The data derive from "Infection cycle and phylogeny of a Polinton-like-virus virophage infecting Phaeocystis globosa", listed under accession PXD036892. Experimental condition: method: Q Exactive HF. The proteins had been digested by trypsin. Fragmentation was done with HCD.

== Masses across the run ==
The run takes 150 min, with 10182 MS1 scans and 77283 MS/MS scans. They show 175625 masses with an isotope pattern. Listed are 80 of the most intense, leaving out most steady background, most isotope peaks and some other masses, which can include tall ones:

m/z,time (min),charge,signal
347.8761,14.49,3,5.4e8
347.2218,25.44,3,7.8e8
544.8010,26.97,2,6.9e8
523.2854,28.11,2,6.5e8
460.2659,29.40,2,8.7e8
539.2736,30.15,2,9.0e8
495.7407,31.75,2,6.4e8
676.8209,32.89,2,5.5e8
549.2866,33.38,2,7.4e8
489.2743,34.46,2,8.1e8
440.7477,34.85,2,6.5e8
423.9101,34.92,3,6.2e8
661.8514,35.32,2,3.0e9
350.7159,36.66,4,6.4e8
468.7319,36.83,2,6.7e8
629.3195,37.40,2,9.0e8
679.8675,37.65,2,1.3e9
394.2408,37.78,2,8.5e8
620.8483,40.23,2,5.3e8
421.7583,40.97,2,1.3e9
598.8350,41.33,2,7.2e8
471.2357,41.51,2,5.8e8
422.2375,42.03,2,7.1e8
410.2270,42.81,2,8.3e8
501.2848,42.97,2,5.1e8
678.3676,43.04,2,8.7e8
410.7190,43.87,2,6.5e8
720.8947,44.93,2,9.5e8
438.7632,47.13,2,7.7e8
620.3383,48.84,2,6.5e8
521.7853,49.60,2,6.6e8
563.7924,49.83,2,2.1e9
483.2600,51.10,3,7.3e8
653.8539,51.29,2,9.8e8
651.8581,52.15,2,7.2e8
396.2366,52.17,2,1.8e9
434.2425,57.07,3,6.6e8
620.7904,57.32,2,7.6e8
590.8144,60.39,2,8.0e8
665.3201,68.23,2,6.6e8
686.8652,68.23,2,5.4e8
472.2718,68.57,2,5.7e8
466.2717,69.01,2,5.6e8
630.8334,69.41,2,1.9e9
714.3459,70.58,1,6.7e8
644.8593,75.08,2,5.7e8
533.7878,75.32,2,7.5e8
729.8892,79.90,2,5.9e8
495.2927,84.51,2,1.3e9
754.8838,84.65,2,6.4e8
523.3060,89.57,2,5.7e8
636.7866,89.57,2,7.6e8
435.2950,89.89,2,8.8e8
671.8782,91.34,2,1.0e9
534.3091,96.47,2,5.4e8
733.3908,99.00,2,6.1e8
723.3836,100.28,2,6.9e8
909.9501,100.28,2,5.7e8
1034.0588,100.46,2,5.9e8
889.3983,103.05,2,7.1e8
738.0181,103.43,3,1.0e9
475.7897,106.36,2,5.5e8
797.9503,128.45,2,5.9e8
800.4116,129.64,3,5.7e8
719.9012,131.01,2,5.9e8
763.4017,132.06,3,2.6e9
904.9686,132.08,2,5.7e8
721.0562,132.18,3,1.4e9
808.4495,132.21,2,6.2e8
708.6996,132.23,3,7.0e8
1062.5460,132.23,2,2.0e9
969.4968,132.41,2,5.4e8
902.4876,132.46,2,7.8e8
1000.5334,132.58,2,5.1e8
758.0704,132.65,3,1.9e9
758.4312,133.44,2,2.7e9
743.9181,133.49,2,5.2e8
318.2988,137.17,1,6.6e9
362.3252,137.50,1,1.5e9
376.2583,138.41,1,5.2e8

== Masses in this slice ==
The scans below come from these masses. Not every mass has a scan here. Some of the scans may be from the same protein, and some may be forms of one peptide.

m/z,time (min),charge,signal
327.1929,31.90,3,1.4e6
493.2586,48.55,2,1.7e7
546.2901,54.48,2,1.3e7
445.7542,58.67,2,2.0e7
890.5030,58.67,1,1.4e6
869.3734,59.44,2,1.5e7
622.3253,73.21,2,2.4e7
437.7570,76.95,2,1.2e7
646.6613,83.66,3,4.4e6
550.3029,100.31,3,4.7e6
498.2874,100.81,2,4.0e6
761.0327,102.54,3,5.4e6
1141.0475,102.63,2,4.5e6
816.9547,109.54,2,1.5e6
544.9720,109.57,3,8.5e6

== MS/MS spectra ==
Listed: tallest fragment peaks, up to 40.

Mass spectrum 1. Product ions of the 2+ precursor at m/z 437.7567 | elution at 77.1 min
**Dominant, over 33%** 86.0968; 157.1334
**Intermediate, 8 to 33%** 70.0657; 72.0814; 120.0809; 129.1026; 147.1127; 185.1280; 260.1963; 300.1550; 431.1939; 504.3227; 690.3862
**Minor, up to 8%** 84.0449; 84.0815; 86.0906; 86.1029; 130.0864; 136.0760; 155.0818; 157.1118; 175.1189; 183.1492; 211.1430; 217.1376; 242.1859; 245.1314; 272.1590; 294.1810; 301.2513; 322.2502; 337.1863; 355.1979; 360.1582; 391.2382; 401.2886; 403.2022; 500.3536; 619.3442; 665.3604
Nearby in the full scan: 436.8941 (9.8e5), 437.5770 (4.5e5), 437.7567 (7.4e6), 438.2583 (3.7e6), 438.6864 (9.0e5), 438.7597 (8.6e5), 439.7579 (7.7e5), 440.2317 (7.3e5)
Ions assigned: [(84.0815, "immonium K-NH3"), (86.0968, "immonium L/I"), (129.1026, "y1-H2O"), (130.0864, "y1-NH3"), (147.1127, "y1"), (157.1334, "a2"), (185.1280, "b2"), (217.1376, "internal LM-CO"), (242.1859, "y2-H2O"), (245.1314, "internal LM"), (260.1963, "y2"), (300.1550, "internal LAD"), (337.1863, "y6-NH3^2"), (360.1582, "internal DLM"), (391.2382, "y3"), (431.1939, "internal ADLM"), (504.3227, "y4"), (619.3442, "y5"), (690.3862, "y6")]
Proposed peptide: ALADLMIK (confidence 99%)

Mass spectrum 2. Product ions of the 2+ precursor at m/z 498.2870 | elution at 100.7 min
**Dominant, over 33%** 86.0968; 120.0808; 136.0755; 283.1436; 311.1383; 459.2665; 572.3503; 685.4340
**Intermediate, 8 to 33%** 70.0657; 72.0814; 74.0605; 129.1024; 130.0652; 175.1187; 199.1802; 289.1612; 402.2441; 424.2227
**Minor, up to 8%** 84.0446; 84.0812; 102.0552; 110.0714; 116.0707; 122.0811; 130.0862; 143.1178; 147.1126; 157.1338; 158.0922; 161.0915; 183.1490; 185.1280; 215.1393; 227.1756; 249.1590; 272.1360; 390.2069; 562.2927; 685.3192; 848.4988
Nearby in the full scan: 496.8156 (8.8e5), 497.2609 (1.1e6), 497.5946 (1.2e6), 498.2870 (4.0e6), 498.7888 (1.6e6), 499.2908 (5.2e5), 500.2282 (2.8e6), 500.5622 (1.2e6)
Ions assigned: [(86.0968, "immonium L/I"), (120.0808, "immonium F"), (136.0755, "immonium Y"), (158.0922, "y1-NH3"), (175.1187, "y1"), (199.1802, "internal LI-CO"), (227.1756, "internal LI"), (272.1360, "y3-NH3"), (283.1436, "a2"), (289.1612, "y3"), (311.1383, "b2"), (402.2441, "y4"), (424.2227, "b3"), (459.2665, "y5"), (572.3503, "y6"), (685.4340, "y7"), (848.4988, "y8")]
Proposed peptide: FYLIGLGGR (confidence 99%)

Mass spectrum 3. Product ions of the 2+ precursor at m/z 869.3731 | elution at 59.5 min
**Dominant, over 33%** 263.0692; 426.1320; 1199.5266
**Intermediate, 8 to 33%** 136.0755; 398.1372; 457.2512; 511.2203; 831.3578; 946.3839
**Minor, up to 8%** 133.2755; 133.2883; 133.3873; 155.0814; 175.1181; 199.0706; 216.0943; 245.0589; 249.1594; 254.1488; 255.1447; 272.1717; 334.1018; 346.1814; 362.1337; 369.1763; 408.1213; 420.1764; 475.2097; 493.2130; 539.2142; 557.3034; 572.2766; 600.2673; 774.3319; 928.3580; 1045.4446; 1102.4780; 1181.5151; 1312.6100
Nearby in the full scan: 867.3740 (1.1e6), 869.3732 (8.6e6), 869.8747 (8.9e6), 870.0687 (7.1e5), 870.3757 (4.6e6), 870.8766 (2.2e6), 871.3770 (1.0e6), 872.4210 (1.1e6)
Ions assigned: [(136.0755, "immonium Y"), (155.0814, "internal PG"), (175.1181, "y1"), (199.0706, "b2-CH4SO"), (245.0589, "b2-H2O"), (254.1488, "internal PGV"), (255.1447, "y2-NH3"), (263.0692, "b2"), (272.1717, "y2"), (362.1337, "b3-CH4SO"), (369.1763, "internal PGVD"), (398.1372, "a3"), (408.1213, "b3-H2O"), (426.1320, "b3"), (457.2512, "y4"), (511.2203, "a4"), (539.2142, "b4"), (572.2766, "y5"), (600.2673, "y12^2"), (774.3319, "y7"), (831.3578, "y8"), (946.3839, "y9"), (1045.4446, "y10"), (1102.4780, "y11"), (1181.5151, "y12-H2O"), (1199.5266, "y12"), (1312.6100, "y13")]
Proposed peptide: M[Oxidation]DYIPGVDGSDDGQPR (confidence 99%)

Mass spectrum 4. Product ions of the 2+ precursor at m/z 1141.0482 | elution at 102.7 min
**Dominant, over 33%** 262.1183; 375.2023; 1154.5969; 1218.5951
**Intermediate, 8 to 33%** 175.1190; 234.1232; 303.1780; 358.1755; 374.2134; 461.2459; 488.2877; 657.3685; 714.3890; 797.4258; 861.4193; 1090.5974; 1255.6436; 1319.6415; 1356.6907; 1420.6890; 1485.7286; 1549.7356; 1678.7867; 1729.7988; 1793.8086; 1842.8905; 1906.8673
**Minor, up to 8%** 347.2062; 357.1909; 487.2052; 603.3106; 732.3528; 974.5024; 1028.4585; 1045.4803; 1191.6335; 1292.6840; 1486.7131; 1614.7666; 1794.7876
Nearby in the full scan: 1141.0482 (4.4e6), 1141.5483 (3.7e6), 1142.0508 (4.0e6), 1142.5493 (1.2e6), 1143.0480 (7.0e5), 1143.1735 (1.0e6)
Ions assigned: [(175.1190, "y1"), (234.1232, "a2"), (262.1183, "b2"), (303.1780, "y2"), (347.2062, "a3"), (357.1909, "b3-H2O"), (358.1755, "b3-NH3"), (374.2134, "y3"), (375.2023, "b3"), (461.2459, "y4"), (487.2052, "internal LDEE"), (488.2877, "b4"), (603.3106, "b5"), (657.3685, "y6"), (714.3890, "y7"), (732.3528, "b6"), (797.4258, "y8-CH4SO"), (861.4193, "y8"), (974.5024, "y9"), (1045.4803, "b9-H2O"), (1154.5969, "y11-CH4SO"), (1218.5951, "y11"), (1255.6436, "y12-CH4SO"), (1319.6415, "y12"), (1356.6907, "y13-CH4SO"), (1485.7286, "y14-CH4SO"), (1549.7356, "y14"), (1678.7867, "y15"), (1729.7988, "y16-CH4SO"), (1793.8086, "y16"), (1842.8905, "y17-CH4SO"), (1906.8673, "y17")]
Proposed peptide: NFILDEETTPM[Oxidation]IM[Oxidation]GPVSAQR (confidence 99%)

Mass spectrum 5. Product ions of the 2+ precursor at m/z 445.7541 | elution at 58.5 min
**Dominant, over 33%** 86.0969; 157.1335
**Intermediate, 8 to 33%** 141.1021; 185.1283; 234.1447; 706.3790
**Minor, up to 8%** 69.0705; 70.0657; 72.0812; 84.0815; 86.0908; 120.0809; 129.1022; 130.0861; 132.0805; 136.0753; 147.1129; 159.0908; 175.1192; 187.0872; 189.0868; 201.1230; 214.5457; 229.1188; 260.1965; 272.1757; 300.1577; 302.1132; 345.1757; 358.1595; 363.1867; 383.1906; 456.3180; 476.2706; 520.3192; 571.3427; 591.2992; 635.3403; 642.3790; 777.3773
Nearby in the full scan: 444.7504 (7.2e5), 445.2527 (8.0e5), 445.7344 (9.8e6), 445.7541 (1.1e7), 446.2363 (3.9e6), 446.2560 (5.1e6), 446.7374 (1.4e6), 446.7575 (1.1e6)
Against scan 1, this peptide measures about 15.99 Da heavier. The peaks in common include scan 1's b2, y1 and y2. Moved by the same mass: scan 1's y4 to 520.3192, y5 to 635.3403, y6 to 706.3790.
Ions assigned: [(84.0815, "immonium K-NH3"), (86.0969, "immonium L/I"), (129.1022, "y1-H2O"), (130.0861, "y1-NH3"), (147.1129, "y1"), (157.1335, "a2"), (185.1283, "b2"), (201.1230, "internal DL-CO"), (229.1188, "internal DL"), (260.1965, "y2"), (300.1577, "internal LAD"), (456.3180, "y4-CH4SO"), (520.3192, "y4"), (571.3427, "y5-CH4SO"), (635.3403, "y5"), (642.3790, "y6-CH4SO"), (706.3790, "y6")]
Proposed peptide: ALADLM[Oxidation]IK (confidence 99%)
Likely also present: IWDLESK (2+), giving y2 234.1447, y3 363.1867, y4 476.2706, y5 591.2992, y6 777.3773

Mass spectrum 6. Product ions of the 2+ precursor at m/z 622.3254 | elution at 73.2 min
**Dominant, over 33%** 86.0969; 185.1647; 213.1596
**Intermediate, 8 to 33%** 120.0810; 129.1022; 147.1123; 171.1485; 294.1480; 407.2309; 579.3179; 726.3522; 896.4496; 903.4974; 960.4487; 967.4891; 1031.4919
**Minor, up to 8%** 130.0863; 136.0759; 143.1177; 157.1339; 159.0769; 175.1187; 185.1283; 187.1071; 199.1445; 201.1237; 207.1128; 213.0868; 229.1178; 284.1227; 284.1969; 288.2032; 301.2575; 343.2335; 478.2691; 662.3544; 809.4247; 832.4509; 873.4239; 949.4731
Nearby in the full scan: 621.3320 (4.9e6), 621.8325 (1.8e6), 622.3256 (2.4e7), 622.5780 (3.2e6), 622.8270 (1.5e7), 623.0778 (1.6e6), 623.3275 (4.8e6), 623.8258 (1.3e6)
Ions assigned: [(86.0969, "immonium L/I"), (120.0810, "immonium F"), (129.1022, "y1-H2O"), (130.0863, "y1-NH3"), (147.1123, "y1"), (157.1339, "internal LA-CO"), (159.0769, "internal AS"), (185.1283, "internal LA"), (185.1647, "a2"), (213.1596, "b2"), (284.1969, "b3"), (294.1480, "y2"), (343.2335, "y3-CH4SO"), (407.2309, "y3"), (478.2691, "y4"), (579.3179, "y5"), (662.3544, "y6-CH4SO"), (726.3522, "y6"), (809.4247, "y7-CH4SO"), (873.4239, "y7"), (896.4496, "y8-CH4SO"), (960.4487, "y8"), (967.4891, "y9-CH4SO"), (1031.4919, "y9")]
Proposed peptide: VLASFM[Oxidation]TALM[Oxidation]K (confidence 99%)

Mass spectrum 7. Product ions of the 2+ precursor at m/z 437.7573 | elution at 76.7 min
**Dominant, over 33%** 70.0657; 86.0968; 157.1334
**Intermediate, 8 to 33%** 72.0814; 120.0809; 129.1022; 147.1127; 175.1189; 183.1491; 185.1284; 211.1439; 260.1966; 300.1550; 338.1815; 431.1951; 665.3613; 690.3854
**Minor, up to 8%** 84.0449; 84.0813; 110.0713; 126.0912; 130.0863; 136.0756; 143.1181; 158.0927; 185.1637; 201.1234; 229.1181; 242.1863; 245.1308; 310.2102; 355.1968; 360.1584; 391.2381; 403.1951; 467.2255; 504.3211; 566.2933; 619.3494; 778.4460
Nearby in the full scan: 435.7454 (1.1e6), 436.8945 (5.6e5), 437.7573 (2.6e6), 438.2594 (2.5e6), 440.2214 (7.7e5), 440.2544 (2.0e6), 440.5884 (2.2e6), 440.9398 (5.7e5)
Same precursor as scan 1 and at about the same time. Shared peaks include that scan's b2, y1, y2, y3, y4, y5 and y6.
Ions assigned: [(84.0813, "immonium K-NH3"), (86.0968, "immonium L/I"), (129.1022, "y1-H2O"), (130.0863, "y1-NH3"), (147.1127, "y1"), (157.1334, "a2"), (185.1284, "b2"), (201.1234, "internal DL-CO"), (229.1181, "internal DL"), (242.1863, "y2-H2O"), (245.1308, "internal LM"), (260.1966, "y2"), (300.1550, "internal LAD"), (360.1584, "internal DLM"), (391.2381, "y3"), (431.1951, "internal ADLM"), (504.3211, "y4"), (619.3494, "y5"), (690.3854, "y6")]
Proposed peptide: ALADLMIK (confidence 99%)

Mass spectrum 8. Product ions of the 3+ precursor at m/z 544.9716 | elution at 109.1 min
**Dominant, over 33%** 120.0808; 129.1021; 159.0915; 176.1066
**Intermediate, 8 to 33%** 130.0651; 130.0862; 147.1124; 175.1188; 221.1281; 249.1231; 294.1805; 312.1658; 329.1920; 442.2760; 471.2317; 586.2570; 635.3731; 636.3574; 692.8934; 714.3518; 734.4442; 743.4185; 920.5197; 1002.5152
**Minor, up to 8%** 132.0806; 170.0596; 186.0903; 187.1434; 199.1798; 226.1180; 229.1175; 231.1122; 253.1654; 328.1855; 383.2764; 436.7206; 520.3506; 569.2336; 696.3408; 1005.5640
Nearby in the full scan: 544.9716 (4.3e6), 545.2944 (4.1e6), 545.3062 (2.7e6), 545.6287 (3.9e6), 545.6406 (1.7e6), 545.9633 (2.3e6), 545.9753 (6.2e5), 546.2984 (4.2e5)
Ions assigned: [(120.0808, "immonium F"), (159.0915, "immonium W"), (175.1188, "y1"), (221.1281, "a2"), (231.1122, "b2-H2O"), (249.1231, "b2"), (312.1658, "y3-NH3"), (329.1920, "y3"), (383.2764, "internal IIR"), (442.2760, "y4"), (636.3574, "y10^2"), (692.8934, "y11^2"), (743.4185, "y12^2"), (1002.5152, "y8")]
Proposed peptide: FTIIRPYNWIGPR (confidence 99%)
Likely also present: QRGEDKWVDLIFK (3+), giving y1 147.1124, y2 294.1805, b4 471.2317, y4 520.3506, b5 586.2570, y5 635.3731, b6 714.3518, y6 734.4442, y7 920.5197

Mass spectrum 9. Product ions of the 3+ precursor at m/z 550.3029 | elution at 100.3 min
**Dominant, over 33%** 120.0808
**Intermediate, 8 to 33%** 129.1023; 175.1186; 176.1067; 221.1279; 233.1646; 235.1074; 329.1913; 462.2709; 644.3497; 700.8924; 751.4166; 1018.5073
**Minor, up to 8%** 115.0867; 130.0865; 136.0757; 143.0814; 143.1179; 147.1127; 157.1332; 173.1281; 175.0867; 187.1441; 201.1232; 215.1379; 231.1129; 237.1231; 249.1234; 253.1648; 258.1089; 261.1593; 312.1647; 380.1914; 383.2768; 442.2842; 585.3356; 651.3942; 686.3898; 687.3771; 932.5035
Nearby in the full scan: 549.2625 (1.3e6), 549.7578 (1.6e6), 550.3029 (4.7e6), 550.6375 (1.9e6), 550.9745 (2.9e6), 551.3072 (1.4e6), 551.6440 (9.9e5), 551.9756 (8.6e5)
Compared with scan 8, this peptide measures about 15.99 Da heavier. Shared peaks include that scan's b2, y1 and y3. Moved by the same mass, divided by the ion's charge: scan 8's y8 to 1018.5073, y11^2 to 700.8924, y12^2 to 751.4166.
Ions assigned: [(120.0808, "immonium F"), (136.0757, "immonium Y"), (175.1186, "y1"), (187.1441, "internal TI-CO"), (215.1379, "internal TI"), (221.1279, "a2"), (231.1129, "b2-H2O"), (249.1234, "b2"), (312.1647, "y3-NH3"), (329.1913, "y3"), (383.2768, "internal IIR"), (644.3497, "y5"), (700.8924, "y11^2"), (751.4166, "y12^2"), (1018.5073, "y8")]
Proposed peptide: FTIIRPYNW[Oxidation]IGPR (confidence 60%); or FTIIRP[Oxidation]YNWIGPR (confidence 10%)

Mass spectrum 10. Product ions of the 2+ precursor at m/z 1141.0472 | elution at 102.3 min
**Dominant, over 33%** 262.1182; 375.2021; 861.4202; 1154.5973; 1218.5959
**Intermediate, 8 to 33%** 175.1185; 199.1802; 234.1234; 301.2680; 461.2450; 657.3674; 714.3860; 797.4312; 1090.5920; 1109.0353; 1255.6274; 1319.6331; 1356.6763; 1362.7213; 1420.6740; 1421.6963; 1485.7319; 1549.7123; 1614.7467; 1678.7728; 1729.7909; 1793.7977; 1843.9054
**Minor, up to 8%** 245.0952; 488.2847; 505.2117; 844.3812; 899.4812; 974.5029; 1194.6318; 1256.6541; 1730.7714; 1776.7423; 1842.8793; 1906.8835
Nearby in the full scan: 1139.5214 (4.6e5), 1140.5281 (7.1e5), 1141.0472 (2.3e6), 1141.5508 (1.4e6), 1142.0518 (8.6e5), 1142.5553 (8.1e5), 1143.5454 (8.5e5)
Same precursor as scan 4 and at about the same time. Shared peaks include scan 4's y7, y8, y9, y11, y12, y15, y16 and y17.
Ions assigned: [(175.1185, "y1"), (234.1234, "a2"), (245.0952, "internal PM[Oxidation]"), (262.1182, "b2"), (375.2021, "b3"), (461.2450, "y4"), (488.2847, "b4"), (505.2117, "internal PM[Oxidation]IM[Oxidation]"), (657.3674, "y6"), (714.3860, "y7"), (861.4202, "y8"), (974.5029, "y9"), (1109.0353, "prec-CH4SO^2"), (1154.5973, "y11-CH4SO"), (1218.5959, "y11"), (1319.6331, "y12"), (1420.6740, "b12"), (1485.7319, "y14-CH4SO"), (1678.7728, "y15"), (1729.7909, "y16-CH4SO"), (1793.7977, "y16"), (1842.8793, "y17-CH4SO"), (1906.8835, "y17")]
Proposed peptide: NFILDEETTPM[Oxidation]IM[Oxidation]GPVSAQR (confidence 99%)

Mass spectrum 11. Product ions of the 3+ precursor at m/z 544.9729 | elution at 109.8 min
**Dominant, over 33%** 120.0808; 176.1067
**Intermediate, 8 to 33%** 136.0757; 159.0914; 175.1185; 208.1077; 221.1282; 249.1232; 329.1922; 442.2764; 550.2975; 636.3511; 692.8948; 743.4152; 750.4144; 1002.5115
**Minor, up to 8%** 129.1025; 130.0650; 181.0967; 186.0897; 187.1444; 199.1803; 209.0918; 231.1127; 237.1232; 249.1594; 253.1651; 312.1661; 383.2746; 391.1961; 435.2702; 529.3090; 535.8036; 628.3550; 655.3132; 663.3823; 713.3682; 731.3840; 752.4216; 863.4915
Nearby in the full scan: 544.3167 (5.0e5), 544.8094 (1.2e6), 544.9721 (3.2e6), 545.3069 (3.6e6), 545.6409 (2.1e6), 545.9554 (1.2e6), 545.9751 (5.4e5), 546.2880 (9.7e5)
Same precursor as scan 8. Recurring here: that scan's b2, y1, y3, y4, y8, y10^2, y11^2 and y12^2.
Ions assigned: [(120.0808, "immonium F"), (136.0757, "immonium Y"), (159.0914, "immonium W"), (175.1185, "y1"), (221.1282, "a2"), (231.1127, "b2-H2O"), (249.1232, "b2"), (312.1661, "y3-NH3"), (329.1922, "y3"), (383.2746, "internal IIR"), (442.2764, "y4"), (628.3550, "y5"), (636.3511, "y10^2"), (692.8948, "y11^2"), (743.4152, "y12^2"), (1002.5115, "y8")]
Proposed peptide: FTIIRPYNWIGPR (confidence 99%)

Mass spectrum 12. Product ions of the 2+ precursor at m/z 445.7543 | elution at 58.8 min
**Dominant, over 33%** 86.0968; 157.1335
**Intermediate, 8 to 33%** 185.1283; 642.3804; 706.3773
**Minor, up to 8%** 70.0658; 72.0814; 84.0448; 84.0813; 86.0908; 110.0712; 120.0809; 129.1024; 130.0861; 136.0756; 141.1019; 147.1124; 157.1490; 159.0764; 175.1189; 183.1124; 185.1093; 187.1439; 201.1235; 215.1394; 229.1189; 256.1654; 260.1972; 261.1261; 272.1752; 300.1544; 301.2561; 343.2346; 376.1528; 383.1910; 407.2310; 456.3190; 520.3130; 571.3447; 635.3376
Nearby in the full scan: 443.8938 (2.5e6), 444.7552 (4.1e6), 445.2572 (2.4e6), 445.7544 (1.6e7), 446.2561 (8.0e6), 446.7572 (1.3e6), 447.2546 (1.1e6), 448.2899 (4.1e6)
Same precursor as scan 5 and at about the same time. Shared peaks include that scan's b2, y1, y2, y4, y5 and y6.
Ions assigned: [(84.0813, "immonium K-NH3"), (86.0968, "immonium L/I"), (129.1024, "y1-H2O"), (130.0861, "y1-NH3"), (147.1124, "y1"), (157.1335, "a2"), (185.1283, "b2"), (201.1235, "internal DL-CO"), (229.1189, "internal DL"), (256.1654, "b3"), (260.1972, "y2"), (261.1261, "internal LM[Oxidation]"), (300.1544, "internal LAD"), (343.2346, "y3-CH4SO"), (376.1528, "internal DLM[Oxidation]"), (407.2310, "y3"), (456.3190, "y4-CH4SO"), (520.3130, "y4"), (571.3447, "y5-CH4SO"), (635.3376, "y5"), (642.3804, "y6-CH4SO"), (706.3773, "y6")]
Proposed peptide: ALADLM[Oxidation]IK (confidence 99%)

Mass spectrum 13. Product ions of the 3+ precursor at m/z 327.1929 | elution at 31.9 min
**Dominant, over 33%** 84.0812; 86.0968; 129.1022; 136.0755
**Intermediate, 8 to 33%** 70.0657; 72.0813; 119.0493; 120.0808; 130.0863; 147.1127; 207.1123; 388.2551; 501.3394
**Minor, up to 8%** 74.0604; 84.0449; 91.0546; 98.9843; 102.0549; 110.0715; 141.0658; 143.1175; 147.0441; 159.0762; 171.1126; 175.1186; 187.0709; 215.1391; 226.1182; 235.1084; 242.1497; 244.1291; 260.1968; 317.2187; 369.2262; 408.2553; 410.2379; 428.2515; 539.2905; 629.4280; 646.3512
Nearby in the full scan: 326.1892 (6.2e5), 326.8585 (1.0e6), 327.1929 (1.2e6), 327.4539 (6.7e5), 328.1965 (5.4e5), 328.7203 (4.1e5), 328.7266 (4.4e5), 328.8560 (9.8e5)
Ions assigned: [(74.0604, "y1^2"), (84.0812, "immonium K-NH3"), (86.0968, "immonium L/I"), (129.1022, "y1-H2O"), (130.0863, "y1-NH3"), (136.0755, "immonium Y"), (143.1175, "internal GL-CO"), (147.1127, "y1"), (159.0762, "internal AD-CO"), (171.1126, "internal GL"), (187.0709, "internal AD"), (207.1123, "a2"), (235.1084, "b2"), (242.1497, "internal LAG"), (244.1291, "internal DK"), (260.1968, "y2"), (317.2187, "y3"), (388.2551, "y4"), (408.2553, "y8^2"), (428.2515, "internal ADKL"), (501.3394, "y5"), (629.4280, "y6")]
Proposed peptide: YADKLAGLK picked at isotope +1 (confidence 99%)

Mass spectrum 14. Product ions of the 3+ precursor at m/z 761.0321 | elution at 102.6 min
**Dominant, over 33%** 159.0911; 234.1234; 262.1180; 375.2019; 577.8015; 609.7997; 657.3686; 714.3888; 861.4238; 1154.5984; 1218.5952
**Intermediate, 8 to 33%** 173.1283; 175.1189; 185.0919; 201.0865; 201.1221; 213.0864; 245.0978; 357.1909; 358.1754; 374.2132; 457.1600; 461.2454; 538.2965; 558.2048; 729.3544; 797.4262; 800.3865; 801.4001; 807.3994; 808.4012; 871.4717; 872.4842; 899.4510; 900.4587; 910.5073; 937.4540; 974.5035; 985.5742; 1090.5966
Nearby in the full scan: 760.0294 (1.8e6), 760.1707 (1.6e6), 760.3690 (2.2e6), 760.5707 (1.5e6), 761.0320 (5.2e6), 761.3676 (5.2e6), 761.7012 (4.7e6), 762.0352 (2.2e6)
The same neutral mass as scan 10, at another charge and at about the same time. Recurring here: that scan's b3, y1, y4, y6, y7, y8, y9 and y11.
Ions assigned: [(175.1189, "y1"), (234.1234, "a2"), (262.1180, "b2"), (357.1909, "b3-H2O"), (358.1754, "b3-NH3"), (374.2132, "y3"), (375.2019, "b3"), (461.2454, "y4"), (577.8015, "y11-CH4SO^2"), (609.7997, "y11^2"), (657.3686, "y6"), (714.3888, "y7"), (797.4262, "y8-CH4SO"), (861.4238, "y8"), (910.5073, "y9-CH4SO"), (974.5035, "y9"), (1154.5984, "y11-CH4SO"), (1218.5952, "y11")]
Proposed peptide: NFILDEETTPM[Oxidation]IM[Oxidation]GPVSAQR (confidence 99%)

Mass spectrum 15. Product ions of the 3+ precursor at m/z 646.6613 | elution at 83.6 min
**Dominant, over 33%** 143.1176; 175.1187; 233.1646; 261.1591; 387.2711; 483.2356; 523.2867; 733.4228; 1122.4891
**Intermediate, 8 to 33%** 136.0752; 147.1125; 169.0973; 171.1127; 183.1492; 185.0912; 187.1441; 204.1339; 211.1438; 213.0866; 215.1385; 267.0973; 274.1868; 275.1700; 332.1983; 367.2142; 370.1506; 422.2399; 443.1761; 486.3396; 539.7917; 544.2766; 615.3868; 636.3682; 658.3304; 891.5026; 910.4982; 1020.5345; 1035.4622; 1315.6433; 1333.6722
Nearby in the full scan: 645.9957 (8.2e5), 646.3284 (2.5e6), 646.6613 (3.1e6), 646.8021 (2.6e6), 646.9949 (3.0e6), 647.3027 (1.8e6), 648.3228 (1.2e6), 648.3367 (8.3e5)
Ions assigned: nothing assigned
Proposed peptide: no reliable match

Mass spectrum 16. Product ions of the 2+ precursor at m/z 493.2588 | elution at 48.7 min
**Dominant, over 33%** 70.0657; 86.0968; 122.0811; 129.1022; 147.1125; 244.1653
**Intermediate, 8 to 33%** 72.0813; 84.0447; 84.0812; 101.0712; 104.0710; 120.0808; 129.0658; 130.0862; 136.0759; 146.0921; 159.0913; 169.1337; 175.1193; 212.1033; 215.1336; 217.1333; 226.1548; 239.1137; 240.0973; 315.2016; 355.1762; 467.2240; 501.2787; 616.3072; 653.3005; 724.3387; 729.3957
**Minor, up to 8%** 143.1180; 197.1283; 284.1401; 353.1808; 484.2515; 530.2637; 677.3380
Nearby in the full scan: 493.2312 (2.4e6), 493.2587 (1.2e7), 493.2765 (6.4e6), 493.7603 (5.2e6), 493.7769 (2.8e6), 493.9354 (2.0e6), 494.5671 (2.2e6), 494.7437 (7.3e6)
Ions assigned: [(70.0657, "immonium P"), (84.0447, "immonium Q-NH3"), (84.0812, "immonium K-NH3"), (86.0968, "immonium L/I"), (101.0712, "a1"), (129.1022, "y1-H2O"), (130.0862, "y1-NH3"), (147.1125, "y1"), (159.0913, "immonium W"), (226.1548, "y2-H2O"), (239.1137, "b2-H2O"), (240.0973, "b2-NH3"), (244.1653, "y2"), (315.2016, "y3"), (353.1808, "b3-NH3"), (355.1762, "internal WAP"), (467.2240, "b4-H2O"), (484.2515, "prec-H2O^2"), (501.2787, "y4"), (616.3072, "y5"), (653.3005, "b5-H2O"), (724.3387, "b6-H2O"), (729.3957, "y6")]
Proposed peptide: QQLDWAPK (confidence 99%)

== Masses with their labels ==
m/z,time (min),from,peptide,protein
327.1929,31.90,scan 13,YADKLAGLK picked at isotope +1,NAD-dependent epimerase/dehydratase domain-containing protein (A0A7S0EAR5)
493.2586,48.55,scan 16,QQLDWAPK,NAD-dependent epimerase/dehydratase domain-containing protein (A0A7S0EAR5)
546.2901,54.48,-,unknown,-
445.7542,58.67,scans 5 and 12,ALADLM[Oxidation]IK,NAD-dependent epimerase/dehydratase domain-containing protein (A0A7S0EAR5)
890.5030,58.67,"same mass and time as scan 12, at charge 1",ALADLM[Oxidation]IK,NAD-dependent epimerase/dehydratase domain-containing protein (A0A7S0EAR5)
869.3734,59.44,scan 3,M[Oxidation]DYIPGVDGSDDGQPR,NAD-dependent epimerase/dehydratase domain-containing protein (A0A7S0EAR5)
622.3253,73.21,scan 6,VLASFM[Oxidation]TALM[Oxidation]K,NAD-dependent epimerase/dehydratase domain-containing protein (A0A7S0EAR5)
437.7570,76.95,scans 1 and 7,ALADLMIK,NAD-dependent epimerase/dehydratase domain-containing protein (A0A7S0EAR5)
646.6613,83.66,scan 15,unknown,-
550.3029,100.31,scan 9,FTIIRPYNW[Oxidation]IGPR (uncertain),"NAD-dependent epimerase/dehydratase domain-containing protein (A0A7S0EAR5), if the peptide is right"
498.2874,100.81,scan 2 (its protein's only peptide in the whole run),FYLIGLGGR,Uncharacterized protein (A0A7S0HRT8) (rests on one peptide)
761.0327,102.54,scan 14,NFILDEETTPM[Oxidation]IM[Oxidation]GPVSAQR,NAD-dependent epimerase/dehydratase domain-containing protein (A0A7S0EAR5)
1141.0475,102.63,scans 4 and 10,NFILDEETTPM[Oxidation]IM[Oxidation]GPVSAQR,NAD-dependent epimerase/dehydratase domain-containing protein (A0A7S0EAR5)
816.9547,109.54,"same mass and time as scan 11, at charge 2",FTIIRPYNWIGPR,NAD-dependent epimerase/dehydratase domain-containing protein (A0A7S0EAR5)
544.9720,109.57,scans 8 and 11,FTIIRPYNWIGPR,NAD-dependent epimerase/dehydratase domain-containing protein (A0A7S0EAR5)

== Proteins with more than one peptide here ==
- Scans 1, 3, 4, 5, 6, 7, 8, 10, 11, 12, 13, 14 and 16: 7 peptides of NAD-dependent epimerase/dehydratase domain-containing protein (PANT1444_LOCUS6260, A0A7S0EAR5, Phaeocystis antarctica). These scans cover residues 168-187, 212-251, 305-312, 353-360 and 378-386 of its 400 residues. Scan 9 may belong here too.